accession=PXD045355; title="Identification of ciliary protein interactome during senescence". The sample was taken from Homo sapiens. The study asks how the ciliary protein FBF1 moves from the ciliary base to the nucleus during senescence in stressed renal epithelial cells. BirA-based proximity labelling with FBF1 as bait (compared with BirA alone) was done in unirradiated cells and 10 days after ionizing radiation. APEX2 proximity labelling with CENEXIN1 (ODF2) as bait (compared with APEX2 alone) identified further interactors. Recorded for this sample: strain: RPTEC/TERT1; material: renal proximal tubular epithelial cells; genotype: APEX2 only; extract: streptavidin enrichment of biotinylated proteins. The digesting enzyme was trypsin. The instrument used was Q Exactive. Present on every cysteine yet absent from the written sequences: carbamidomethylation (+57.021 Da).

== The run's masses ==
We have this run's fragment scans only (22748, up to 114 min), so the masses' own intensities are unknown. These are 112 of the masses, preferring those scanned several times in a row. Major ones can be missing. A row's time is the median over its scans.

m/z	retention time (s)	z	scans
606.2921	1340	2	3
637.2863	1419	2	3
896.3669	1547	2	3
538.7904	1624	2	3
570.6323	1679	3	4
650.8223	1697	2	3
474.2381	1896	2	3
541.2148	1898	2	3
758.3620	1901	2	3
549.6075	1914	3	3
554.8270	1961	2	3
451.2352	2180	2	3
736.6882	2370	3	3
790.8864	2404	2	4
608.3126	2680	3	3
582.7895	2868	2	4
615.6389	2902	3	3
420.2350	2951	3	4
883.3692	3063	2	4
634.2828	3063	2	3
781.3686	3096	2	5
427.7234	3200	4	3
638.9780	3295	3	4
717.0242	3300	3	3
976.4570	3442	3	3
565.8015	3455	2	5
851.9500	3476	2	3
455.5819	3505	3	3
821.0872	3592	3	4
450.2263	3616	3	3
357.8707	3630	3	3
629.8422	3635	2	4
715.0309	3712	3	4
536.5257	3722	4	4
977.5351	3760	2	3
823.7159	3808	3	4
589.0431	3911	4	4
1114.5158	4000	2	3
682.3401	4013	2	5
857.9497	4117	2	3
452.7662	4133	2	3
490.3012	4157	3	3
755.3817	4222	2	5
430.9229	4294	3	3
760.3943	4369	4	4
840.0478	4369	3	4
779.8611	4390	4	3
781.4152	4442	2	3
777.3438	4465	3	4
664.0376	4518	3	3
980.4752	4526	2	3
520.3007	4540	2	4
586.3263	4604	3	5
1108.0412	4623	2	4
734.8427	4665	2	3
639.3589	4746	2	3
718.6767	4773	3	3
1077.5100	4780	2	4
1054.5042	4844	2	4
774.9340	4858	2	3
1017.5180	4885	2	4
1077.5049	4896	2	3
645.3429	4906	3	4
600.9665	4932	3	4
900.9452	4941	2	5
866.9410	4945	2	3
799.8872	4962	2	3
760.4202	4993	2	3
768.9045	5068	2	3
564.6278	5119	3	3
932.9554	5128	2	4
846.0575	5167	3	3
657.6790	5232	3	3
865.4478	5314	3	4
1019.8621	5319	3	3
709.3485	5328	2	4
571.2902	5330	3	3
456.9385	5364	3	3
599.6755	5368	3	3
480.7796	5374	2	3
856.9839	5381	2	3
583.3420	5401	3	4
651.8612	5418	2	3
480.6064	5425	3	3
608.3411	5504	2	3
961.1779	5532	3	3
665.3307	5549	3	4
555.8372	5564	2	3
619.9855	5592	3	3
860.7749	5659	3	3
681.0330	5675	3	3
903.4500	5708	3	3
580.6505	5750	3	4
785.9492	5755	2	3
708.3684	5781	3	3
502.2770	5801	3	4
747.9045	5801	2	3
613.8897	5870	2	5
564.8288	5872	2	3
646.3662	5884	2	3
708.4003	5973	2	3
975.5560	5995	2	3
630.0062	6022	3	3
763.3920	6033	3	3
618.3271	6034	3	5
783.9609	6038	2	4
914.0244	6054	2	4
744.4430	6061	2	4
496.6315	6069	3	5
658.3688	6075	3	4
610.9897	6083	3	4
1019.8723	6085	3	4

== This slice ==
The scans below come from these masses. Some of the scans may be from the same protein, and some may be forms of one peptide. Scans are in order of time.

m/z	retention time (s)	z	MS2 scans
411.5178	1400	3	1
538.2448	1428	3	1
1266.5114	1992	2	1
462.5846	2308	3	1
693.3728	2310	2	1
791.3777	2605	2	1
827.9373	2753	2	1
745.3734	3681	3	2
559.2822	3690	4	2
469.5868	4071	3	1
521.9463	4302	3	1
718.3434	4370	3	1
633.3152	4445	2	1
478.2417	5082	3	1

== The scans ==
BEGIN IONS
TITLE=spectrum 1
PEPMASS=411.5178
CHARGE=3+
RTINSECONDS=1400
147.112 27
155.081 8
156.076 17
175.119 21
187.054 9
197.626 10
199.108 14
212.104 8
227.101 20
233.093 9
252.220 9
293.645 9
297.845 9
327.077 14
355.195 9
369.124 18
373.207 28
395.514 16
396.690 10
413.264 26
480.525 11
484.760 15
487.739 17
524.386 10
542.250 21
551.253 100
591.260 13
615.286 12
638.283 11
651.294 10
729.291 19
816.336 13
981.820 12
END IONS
Possible identities: {"MERPEGCPEK": "fairly high"}
Marked peaks: y1 147.112, a2 233.093, y3-18 355.195, y3 373.207, y9-18^2 542.250, y9^2 551.253

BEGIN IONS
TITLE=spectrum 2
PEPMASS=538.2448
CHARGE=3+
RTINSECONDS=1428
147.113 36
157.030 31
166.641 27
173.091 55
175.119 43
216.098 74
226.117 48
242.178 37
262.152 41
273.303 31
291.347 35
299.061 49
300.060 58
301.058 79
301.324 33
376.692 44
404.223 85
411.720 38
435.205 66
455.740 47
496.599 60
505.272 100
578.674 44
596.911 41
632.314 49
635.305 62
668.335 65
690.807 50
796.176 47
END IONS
Possible identities: {"NTENEDNKYTAASR": "high"}
Marked peaks: y1 175.119, b2 216.098, y2 262.152, y4 404.223, y8^2 455.740, y5 505.272, y6 668.335, y12-17^2 690.807

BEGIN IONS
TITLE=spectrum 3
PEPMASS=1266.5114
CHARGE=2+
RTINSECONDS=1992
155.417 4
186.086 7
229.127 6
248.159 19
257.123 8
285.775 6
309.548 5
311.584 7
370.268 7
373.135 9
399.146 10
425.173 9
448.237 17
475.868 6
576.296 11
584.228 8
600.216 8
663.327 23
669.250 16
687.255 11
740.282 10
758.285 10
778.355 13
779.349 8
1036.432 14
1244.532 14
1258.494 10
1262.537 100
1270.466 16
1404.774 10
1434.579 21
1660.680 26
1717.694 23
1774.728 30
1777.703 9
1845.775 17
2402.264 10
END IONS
Possible identities: {"GGAAGEDEAGGPEGDPEEEDSQAETK": "high"}
Marked peaks: b3 186.086, a4 229.127, y2 248.159, b4 257.123, int(AGED) 373.135, int(PEGD) 399.146, b6-18 425.173, y4 448.237, y5 576.296, int(PEEED) 600.216, y6 663.327, b8-18 669.250, b8 687.255, b9-18 740.282, b9 758.285, y7 778.355, y9 1036.432, y11-18 1244.532, y11 1262.537, b15 1270.466, y13 1434.579, y15 1660.680, y16 1717.694, y17 1774.728

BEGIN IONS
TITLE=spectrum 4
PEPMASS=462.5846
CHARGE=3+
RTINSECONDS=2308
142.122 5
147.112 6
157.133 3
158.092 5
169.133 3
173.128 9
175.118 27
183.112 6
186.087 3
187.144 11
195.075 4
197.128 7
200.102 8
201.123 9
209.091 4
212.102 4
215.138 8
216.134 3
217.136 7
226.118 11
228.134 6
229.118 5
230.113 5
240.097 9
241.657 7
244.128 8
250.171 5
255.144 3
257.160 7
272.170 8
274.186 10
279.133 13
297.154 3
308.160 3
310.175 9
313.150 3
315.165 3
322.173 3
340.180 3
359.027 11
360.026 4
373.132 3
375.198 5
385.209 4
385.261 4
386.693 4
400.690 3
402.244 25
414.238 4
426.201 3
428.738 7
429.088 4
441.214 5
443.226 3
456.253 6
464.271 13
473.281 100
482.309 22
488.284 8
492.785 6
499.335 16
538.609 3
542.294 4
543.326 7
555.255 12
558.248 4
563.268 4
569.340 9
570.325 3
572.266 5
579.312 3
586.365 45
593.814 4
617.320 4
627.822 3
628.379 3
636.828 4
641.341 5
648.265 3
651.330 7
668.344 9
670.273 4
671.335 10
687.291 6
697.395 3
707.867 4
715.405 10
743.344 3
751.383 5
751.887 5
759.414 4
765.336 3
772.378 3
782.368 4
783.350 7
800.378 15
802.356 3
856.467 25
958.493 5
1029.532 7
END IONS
Possible identities: {"LDKANEEIAQVR": "high"}
Marked peaks: y1-17 158.092, y1 175.118, int(AN) 186.087, int(AQ) 200.102, a2 201.123, int(DK-28) 216.134, int(QV) 228.134, b2 229.118, int(DK) 244.128, y2-17 257.160, y2 274.186, int(DKA) 315.165, b3-17 340.180, int(NEE) 373.132, b7^2 400.690, y3 402.244, int(KANE) 443.226, y4-17 456.253, y4 473.281, b5 542.294, y5-17 569.340, y10^2 579.312, y5 586.365, y11-18^2 627.822, y11^2 636.828, b6 671.335, y6-18 697.395, y6 715.405, b7-18 782.368, b7-17 783.350, b7 800.378, y8 958.493, y9 1029.532
Probably mixed in: LRQENMELAER (3+, m/z 463.57): y3 375.198, y4 488.284, y5 617.320, b6 772.378

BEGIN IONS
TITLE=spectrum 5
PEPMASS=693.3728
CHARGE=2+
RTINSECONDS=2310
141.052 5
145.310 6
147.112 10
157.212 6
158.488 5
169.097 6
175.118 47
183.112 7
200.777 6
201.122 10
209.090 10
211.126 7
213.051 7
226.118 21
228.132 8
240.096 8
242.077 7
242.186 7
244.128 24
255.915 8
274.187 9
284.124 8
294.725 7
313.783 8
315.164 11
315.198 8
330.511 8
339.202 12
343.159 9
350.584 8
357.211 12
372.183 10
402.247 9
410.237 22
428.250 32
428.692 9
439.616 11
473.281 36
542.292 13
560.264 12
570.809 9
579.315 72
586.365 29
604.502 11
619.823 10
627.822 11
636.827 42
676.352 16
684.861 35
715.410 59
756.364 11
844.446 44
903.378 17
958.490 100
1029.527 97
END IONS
The same neutral mass as scan 4, at another charge and at about the same time. Recurring here: scan 4's y3, y4, y5, y6, y8, y9, y10^2 and y11^2.
Possible identities: {"LDKANEEIAQVR": "high"}
Marked peaks: y1 175.118, a2 201.122, int(QV) 228.132, int(DK) 244.128, y2 274.187, int(DKA) 315.164, b3-18 339.202, b3 357.211, y3 402.247, b4-18 410.237, b4 428.250, y4 473.281, b5 542.292, y10-17^2 570.809, y10^2 579.315, y5 586.365, y11-18^2 627.822, y11^2 636.827, precursor-17^2 684.861, y6 715.410, y7 844.446, y8 958.490, y9 1029.527

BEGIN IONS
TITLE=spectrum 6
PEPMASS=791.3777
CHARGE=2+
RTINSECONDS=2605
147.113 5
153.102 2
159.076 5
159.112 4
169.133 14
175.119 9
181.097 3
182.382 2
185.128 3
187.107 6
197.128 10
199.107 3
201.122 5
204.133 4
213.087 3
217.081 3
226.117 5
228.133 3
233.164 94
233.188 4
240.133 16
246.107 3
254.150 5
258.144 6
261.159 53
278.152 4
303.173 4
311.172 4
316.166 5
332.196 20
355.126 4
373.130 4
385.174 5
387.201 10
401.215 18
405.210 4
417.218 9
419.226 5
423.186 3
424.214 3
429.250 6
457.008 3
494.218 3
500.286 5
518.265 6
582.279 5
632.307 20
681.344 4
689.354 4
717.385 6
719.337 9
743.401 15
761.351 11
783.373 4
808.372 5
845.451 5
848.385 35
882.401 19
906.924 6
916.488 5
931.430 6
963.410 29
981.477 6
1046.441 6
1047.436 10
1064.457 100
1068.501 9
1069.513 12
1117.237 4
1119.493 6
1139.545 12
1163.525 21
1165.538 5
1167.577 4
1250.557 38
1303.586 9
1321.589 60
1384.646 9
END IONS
Possible identities: {"FIASVTDSENTNQR": "high"}
Marked peaks: int(AS) 159.076, int(SV-28) 159.112, y1 175.119, int(IA) 185.128, int(SV) 187.107, int(VT) 201.122, int(TD) 217.081, a2 233.164, int(ASV-18) 240.133, int(ASV) 258.144, b2 261.159, y2 303.173, b3 332.196, b4-18 401.215, y3 417.218, b4 419.226, b5-18 500.286, y4 518.265, y5 632.307, y6 761.351, y7 848.385, y8 963.410, y9-18 1046.441, y9-17 1047.436, y9 1064.457, y10 1163.525, b11 1165.538, y11 1250.557, y12-18 1303.586, y12 1321.589

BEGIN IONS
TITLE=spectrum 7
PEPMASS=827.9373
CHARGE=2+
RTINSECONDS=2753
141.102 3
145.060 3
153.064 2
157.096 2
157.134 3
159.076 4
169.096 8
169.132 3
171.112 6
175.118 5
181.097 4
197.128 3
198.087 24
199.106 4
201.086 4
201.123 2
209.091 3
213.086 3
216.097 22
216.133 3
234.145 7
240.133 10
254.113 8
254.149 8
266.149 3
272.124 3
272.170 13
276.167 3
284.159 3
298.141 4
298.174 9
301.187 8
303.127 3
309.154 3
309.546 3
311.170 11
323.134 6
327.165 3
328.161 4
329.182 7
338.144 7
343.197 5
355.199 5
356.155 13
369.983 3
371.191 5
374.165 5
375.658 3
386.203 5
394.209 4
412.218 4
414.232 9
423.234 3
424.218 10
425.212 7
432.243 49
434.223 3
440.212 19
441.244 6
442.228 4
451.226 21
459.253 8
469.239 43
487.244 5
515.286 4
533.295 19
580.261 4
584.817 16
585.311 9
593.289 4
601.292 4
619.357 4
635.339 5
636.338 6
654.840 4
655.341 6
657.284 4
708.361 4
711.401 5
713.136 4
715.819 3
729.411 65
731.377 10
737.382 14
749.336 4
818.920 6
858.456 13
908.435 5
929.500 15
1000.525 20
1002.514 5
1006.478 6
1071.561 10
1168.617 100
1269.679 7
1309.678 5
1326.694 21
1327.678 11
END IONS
Possible identities: {"GSALGTPAAAEPVTPTSK": "high"}
Marked peaks: int(PA-28) 141.102, b2 145.060, int(SA) 159.076, int(PA) 169.096, int(PV-28) 169.132, int(LG) 171.112, int(TP-18) 181.097, int(PV) 197.128, b3-18 198.087, int(TP) 199.106, int(AE) 201.086, int(VT) 201.123, b3 216.097, y2-18 216.133, y2 234.145, int(PAA) 240.133, int(AAE-18) 254.113, int(AAE) 272.124, int(AEP) 298.141, int(PVT) 298.174, a4 301.187, b4-18 311.170, int(GTPA) 327.165, b4 329.182, int(ALGT) 343.197, b5 386.203, y4-18 414.232, y4 432.243, int(PAAAE) 440.212, a6 459.253, b6-18 469.239, b6 487.244, y5-18 515.286, y5 533.295, y12^2 584.817, y13^2 635.339, y14-18^2 654.840, b8 655.341, b9-18 708.361, y7-18 711.401, y7 729.411, precursor-18^2 818.920, y8 858.456, b11-18 908.435, y9 929.500, y10 1000.525, y11 1071.561, y12 1168.617, y13 1269.679, y14-17 1309.678, y14 1326.694

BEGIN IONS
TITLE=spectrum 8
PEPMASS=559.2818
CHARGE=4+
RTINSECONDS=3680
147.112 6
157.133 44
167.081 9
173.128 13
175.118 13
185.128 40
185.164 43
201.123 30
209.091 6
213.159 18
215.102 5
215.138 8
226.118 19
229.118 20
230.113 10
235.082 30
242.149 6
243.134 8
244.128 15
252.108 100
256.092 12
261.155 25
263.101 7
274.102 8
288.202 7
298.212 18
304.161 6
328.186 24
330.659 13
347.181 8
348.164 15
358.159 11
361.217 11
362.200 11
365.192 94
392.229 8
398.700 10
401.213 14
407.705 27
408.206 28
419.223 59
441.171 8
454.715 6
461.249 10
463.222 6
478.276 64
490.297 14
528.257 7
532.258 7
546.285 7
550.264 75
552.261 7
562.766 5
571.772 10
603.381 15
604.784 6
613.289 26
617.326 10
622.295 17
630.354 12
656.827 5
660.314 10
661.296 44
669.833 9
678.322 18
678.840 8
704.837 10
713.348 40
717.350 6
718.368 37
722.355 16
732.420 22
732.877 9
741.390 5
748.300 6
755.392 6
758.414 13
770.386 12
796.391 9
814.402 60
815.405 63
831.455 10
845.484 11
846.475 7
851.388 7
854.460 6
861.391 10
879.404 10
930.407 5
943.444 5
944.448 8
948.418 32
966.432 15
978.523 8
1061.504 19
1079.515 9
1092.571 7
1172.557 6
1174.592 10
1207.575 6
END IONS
Possible identities: {"NHILPPMDHSTISLQMGTNK": "high"}
Marked peaks: y1 147.112, int(IS-28) 173.128, int(IS) 201.123, int(TI) 215.138, b2-17 235.082, int(LQ) 242.149, y2-17 244.128, b2 252.108, y2 261.155, y6-18^2 330.659, b3-18 347.181, b3-17 348.164, y3 362.200, b3 365.192, y4-18 401.213, y4 419.223, int(DHST) 441.171, b4-17 461.249, b4 478.276, b9^2 528.257, y5-18 532.258, y5 550.264, b10-18^2 562.766, b10^2 571.772, b11-18^2 613.289, b11^2 622.295, y6-18 660.314, y6-17 661.296, b12-18^2 669.833, y6 678.322, b12^2 678.840, b13-18^2 713.348, b13^2 722.355, b14-17^2 770.386, y10 1092.571
Probably mixed in: VLAGDKNFITAEELR (3+, m/z 559.31): y1 175.118, b2 213.159, y2 288.202, y4 546.285, y5 617.326, y6 718.368, y7 831.455, y8 978.523

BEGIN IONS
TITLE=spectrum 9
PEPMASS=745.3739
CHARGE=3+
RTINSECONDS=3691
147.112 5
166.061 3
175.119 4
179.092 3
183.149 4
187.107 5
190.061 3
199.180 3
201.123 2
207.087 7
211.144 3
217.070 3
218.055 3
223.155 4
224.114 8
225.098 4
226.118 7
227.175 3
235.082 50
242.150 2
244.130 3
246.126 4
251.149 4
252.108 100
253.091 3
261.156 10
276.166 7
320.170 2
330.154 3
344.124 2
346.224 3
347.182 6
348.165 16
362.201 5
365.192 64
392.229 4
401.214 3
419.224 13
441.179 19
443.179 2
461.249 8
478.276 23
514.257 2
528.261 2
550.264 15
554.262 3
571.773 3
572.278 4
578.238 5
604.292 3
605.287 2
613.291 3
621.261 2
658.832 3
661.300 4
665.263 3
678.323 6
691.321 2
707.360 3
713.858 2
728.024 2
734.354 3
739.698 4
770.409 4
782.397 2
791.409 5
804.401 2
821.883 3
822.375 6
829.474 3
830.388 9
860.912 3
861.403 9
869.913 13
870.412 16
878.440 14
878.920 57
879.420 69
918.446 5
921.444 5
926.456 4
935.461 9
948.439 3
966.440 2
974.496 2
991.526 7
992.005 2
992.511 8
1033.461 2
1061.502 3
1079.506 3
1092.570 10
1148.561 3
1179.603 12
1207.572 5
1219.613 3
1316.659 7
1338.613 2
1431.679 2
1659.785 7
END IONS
Same neutral mass as scan 8, at another charge and at about the same time. The peaks in common include scan 8's b10^2, y1, y2, y3, y4, y5, y6 and y10.
Possible identities: {"NHILPPMDHSTISLQMGTNK": "high"}
Marked peaks: y1 147.112, int(LP-28) 183.149, int(IL-28) 199.180, int(IS) 201.123, int(HS-18) 207.087, int(LP) 211.144, int(HI-28) 223.155, a2 224.114, int(HS) 225.098, int(IL) 227.175, b2-17 235.082, int(LQ) 242.150, y2-17 244.130, int(HI) 251.149, b2 252.108, int(DH) 253.091, y2 261.156, int(PMD) 344.124, b3-18 347.182, b3-17 348.165, y3 362.201, b3 365.192, y4-18 401.214, y4 419.224, int(PPMD) 441.179, b4-17 461.249, b4 478.276, b9^2 528.261, y5 550.264, b10^2 571.773, int(PPMDH) 578.238, b11-18^2 613.291, y12^2 658.832, y6-17 661.300, y6 678.323, y19^3 707.360, precursor-17^3 739.698, y7 791.409, y15-17^2 821.883, y15^2 830.388, y8-17 861.403, y16-18^2 869.913, y16-17^2 870.412, y8 878.440, y16^2 878.920, y16^2 isotope 879.420, b8 918.446, y17-18^2 926.456, y17^2 935.461, y9-17 974.496, y9 991.526, y18^2 992.005, y10 1092.570, y11 1179.603, y12 1316.659, y13 1431.679, y15 1659.785

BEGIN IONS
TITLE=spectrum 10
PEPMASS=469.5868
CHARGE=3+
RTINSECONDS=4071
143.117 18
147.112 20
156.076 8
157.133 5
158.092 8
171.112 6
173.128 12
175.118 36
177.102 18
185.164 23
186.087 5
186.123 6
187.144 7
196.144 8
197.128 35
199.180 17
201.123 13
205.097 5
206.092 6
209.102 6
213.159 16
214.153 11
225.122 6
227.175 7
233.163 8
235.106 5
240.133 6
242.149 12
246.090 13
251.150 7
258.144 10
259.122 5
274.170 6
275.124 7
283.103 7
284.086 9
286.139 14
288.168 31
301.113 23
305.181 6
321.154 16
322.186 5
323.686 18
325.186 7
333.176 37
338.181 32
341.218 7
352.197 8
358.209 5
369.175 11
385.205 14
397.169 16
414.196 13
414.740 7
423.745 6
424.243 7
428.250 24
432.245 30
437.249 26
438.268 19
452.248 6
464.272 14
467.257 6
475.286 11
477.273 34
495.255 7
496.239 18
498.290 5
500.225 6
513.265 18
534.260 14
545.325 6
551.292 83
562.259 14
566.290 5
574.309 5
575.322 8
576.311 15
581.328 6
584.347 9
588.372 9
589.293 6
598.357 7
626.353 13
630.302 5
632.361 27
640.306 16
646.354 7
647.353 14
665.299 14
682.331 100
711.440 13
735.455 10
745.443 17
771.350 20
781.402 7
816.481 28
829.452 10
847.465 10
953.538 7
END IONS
Possible identities: {"VLQGDLVMNVYR": "high"}
Marked peaks: y1-17 158.092, y1 175.118, a2 185.164, b2 213.159, int(GDL) 286.139, int(QGD) 301.113, y2-17 321.154, y2 338.181, b3 341.218, int(GDLV) 385.205, int(LQGD) 414.196, y3 437.249, b5-18 495.255, b5-17 496.239, b5 513.265, y4-17 534.260, y4 551.292, a6 598.357, b6 626.353, y5-17 665.299, y5 682.331, y6 781.402

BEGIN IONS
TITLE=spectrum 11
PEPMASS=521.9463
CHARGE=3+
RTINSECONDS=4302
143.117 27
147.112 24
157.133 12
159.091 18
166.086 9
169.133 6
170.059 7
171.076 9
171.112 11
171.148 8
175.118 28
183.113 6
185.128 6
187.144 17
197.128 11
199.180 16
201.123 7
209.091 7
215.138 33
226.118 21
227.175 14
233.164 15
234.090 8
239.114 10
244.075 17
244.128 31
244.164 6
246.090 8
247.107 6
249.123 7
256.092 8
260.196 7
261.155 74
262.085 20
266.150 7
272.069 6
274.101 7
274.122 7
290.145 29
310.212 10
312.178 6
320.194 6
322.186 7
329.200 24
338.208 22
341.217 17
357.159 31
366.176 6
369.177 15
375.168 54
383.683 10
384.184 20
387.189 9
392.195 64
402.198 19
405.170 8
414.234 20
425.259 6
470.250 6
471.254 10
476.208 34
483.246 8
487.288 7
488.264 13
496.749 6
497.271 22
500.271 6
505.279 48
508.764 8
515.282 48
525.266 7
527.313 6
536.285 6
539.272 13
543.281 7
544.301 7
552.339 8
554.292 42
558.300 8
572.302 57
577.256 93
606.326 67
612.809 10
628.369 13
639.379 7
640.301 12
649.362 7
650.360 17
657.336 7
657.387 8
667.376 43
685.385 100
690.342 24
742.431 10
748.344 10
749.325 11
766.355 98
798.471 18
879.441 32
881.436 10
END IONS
Possible identities: {"GLKDGTILCTLMNK": "high"}
Marked peaks: a2 143.117, y1 147.112, b2 171.112, int(TI-28) 187.144, int(TI-18) 197.128, int(IL-28) 199.180, int(TI) 215.138, int(IL) 227.175, int(CT-28) 234.090, int(CT-18) 244.075, y2-17 244.128, int(MN) 246.090, int(DGT-18) 256.092, y2 261.155, int(CT) 262.085, int(DGT) 274.101, int(LC) 274.122, y3-17 375.168, y6^2 383.683, int(DGTI) 387.189, y3 392.195, int(KDGT) 402.198, b4 414.234, b5 471.254, y4 505.279, b6-18 554.292, b6 572.302, y5 606.326, a7 657.387, b7-18 667.376, b7 685.385, y6-18 748.344, y6-17 749.325, y6 766.355, b8 798.471, y7 879.441

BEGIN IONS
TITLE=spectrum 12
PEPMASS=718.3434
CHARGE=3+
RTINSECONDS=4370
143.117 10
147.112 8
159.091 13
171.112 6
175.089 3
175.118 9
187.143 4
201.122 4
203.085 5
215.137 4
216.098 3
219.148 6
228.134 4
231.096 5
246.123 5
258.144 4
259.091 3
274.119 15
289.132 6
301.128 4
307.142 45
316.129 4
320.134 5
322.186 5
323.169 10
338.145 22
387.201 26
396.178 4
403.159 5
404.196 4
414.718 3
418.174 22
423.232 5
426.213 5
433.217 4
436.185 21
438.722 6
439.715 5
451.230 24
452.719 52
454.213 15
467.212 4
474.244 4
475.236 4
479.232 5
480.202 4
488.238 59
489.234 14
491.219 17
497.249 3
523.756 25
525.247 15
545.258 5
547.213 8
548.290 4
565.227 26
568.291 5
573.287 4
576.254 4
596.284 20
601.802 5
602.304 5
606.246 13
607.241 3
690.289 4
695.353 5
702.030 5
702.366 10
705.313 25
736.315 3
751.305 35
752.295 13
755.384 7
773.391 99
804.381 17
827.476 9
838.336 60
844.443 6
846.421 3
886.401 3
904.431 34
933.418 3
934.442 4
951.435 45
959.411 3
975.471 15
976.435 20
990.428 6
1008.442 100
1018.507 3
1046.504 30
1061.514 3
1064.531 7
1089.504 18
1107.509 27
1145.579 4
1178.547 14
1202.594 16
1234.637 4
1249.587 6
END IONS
Possible identities: {"EAHLPPGAMAAVGLSWEECK": "high"}
Marked peaks: int(AV-28) 143.117, y1 147.112, immonium W 159.091, int(AV) 171.112, int(AM-28) 175.089, int(LS) 201.122, int(AM) 203.085, int(AVG) 228.134, int(EE-28) 231.096, int(SW-28) 246.123, int(GLS) 258.144, int(EE) 259.091, int(SW) 274.119, y2-18 289.132, y2 307.142, int(WE) 316.129, b3-18 320.134, int(AHL) 322.186, b6^2 323.169, b3 338.145, b8^2 387.201, int(SWE) 403.159, y3-18 418.174, a4 423.232, b4-18 433.217, y3 436.185, b4 451.230, b9^2 452.719, int(PPGAM) 454.213, y7-18^2 467.212, b10-18^2 479.232, b10^2 488.238, b11^2 523.756, int(PPGAMA) 525.247, y9-18^2 545.258, y4-18 547.213, y4 565.227, b12^2 573.287, b13^2 601.802, b13^2 isotope 602.304, y5 751.305, b8-18 755.384, b8 773.391, y6 838.336, b9 904.431, y7-18 933.418, b10 975.471, y8-18 990.428, y8 1008.442, a11 1018.507, b11 1046.504, y9-18 1089.504, y9 1107.509, b12 1145.579, y10 1178.547, b13 1202.594, y11 1249.587

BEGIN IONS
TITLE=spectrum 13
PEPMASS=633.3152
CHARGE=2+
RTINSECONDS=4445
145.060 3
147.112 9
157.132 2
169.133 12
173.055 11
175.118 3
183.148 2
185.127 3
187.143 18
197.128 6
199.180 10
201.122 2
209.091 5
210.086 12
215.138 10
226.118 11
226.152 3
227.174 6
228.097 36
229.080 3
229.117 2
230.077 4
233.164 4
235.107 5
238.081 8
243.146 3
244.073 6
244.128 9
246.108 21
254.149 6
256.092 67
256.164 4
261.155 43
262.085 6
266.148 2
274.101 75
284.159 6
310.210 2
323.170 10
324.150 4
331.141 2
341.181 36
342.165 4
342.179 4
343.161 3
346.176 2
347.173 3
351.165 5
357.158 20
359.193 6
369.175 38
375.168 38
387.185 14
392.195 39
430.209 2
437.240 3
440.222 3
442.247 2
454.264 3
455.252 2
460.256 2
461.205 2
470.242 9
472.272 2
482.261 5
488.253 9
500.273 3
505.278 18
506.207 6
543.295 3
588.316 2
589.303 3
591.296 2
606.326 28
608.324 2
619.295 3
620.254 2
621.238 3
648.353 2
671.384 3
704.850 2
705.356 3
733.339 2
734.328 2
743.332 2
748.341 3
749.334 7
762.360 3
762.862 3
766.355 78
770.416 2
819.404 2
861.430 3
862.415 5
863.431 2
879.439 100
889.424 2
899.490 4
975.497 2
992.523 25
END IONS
Against scan 11, this peptide measures about 298.20 Da lighter. The peaks in common include that scan's y1, y2, y3, y4, y5, y6 and y7. Moved by the same mass: that scan's b5 to 173.055 (b2 here), b6 to 274.101 (b3 here), b7 to 387.185 (b4 here), b8 to 500.273 (b5 here).
Possible identities: {"DGTILCTLMNK": "high"}
Marked peaks: a2 145.060, y1 147.112, b2 173.055, int(TI-28) 187.143, int(TI-18) 197.128, int(IL-28) 199.180, int(TI) 215.138, int(IL) 227.174, y2-18 243.146, int(CT-18) 244.073, y2-17 244.128, a3 246.108, b3-18 256.092, y2 261.155, int(CT) 262.085, b3 274.101, int(TLM) 346.176, a4 359.193, b4-18 369.175, y3-17 375.168, b4 387.185, y3 392.195, y7^2 440.222, a5 472.272, b5-18 482.261, y4-17 488.253, b5 500.273, y4 505.278, int(CTLM) 506.207, y5-18 588.316, y5-17 589.303, y5 606.326, b7-18 743.332, y6-18 748.341, y6-17 749.334, y6 766.355, y7-18 861.430, y7-17 862.415, y7 879.439, y8-17 975.497, y8 992.523

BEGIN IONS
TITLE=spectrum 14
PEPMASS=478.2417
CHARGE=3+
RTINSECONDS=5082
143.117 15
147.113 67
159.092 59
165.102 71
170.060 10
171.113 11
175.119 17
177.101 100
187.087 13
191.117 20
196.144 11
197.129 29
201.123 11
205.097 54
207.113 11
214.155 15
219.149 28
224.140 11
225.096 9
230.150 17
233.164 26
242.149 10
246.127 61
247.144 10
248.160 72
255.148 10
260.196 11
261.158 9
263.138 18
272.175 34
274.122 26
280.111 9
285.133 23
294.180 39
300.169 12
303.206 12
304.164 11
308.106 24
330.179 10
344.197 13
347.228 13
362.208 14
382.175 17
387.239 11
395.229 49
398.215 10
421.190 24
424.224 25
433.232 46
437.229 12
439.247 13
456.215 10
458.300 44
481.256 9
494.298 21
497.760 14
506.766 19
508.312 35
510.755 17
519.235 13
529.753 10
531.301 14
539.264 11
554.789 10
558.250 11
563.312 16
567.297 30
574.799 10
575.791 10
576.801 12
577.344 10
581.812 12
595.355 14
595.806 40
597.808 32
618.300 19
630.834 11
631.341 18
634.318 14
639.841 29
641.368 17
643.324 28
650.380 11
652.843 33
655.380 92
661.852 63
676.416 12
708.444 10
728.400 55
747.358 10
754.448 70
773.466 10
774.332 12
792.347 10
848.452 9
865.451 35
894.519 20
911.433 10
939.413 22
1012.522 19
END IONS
Possible identities: {"FCLFHSFFVTK": "high"}
Marked peaks: y1 147.113, y2-18 230.150, y2 248.160, a2 280.111, b2 308.106, y3 347.228, int(SFF) 382.175, b3 421.190, y7-18^2 424.224, y7^2 433.232, y4 494.298, y8-18^2 497.760, y8^2 506.766, int(FHSF) 519.235, y9-17^2 554.789, int(CLFH) 558.250, y9^2 563.312, y10-18^2 634.318, y5 641.368, y10^2 643.324, y6 728.400, b6-18 774.332, b6 792.347, y7 865.451, b7 939.413, y8 1012.522

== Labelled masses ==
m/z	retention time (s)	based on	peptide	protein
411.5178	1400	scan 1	MERPEGCPEK	ABL1
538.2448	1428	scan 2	NTENEDNKYTAASR	BRCA2
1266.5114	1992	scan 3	GGAAGEDEAGGPEGDPEEEDSQAETK	TACC1
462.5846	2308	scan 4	LDKANEEIAQVR	TACC1
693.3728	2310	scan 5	LDKANEEIAQVR	TACC1
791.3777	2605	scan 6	FIASVTDSENTNQR	BRCA2
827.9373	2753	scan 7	GSALGTPAAAEPVTPTSK	ABL1
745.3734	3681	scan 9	NHILPPMDHSTISLQMGTNK	CNN2
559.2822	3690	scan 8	NHILPPMDHSTISLQMGTNK	CNN2
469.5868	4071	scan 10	VLQGDLVMNVYR	FASN
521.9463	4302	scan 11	GLKDGTILCTLMNK	CNN2
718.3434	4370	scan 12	EAHLPPGAMAAVGLSWEECK	FASN
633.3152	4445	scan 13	DGTILCTLMNK	CNN2
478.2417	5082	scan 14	FCLFHSFFVTK	MYBBP1A

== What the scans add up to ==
- Scans 1 and 7: 2 peptides of Tyrosine-protein kinase ABL1 (ABL1, P00519). These scans cover residues 458-467 and 839-856 of its 1130 residues.
- Scans 2 and 6: 2 peptides of Breast cancer type 2 susceptibility protein (BRCA2, P51587). These scans cover residues 246-259 and 1316-1329 of its 3418 residues.
- Scans 3, 4 and 5: 2 peptides of Transforming acidic coiled-coil-containing protein 1 (TACC1, O75410). These scans cover residues 24-49 and 741-752 of its 805 residues.
- Scans 8, 9, 11 and 13: 3 peptides of Calponin-2 (CNN2, Q99439). These scans cover residues 53-66 and 195-214 of its 309 residues.
- Scans 10 and 12: 2 peptides of Fatty acid synthase (FASN, P49327). These scans cover residues 612-631 and 1496-1507 of its 2511 residues.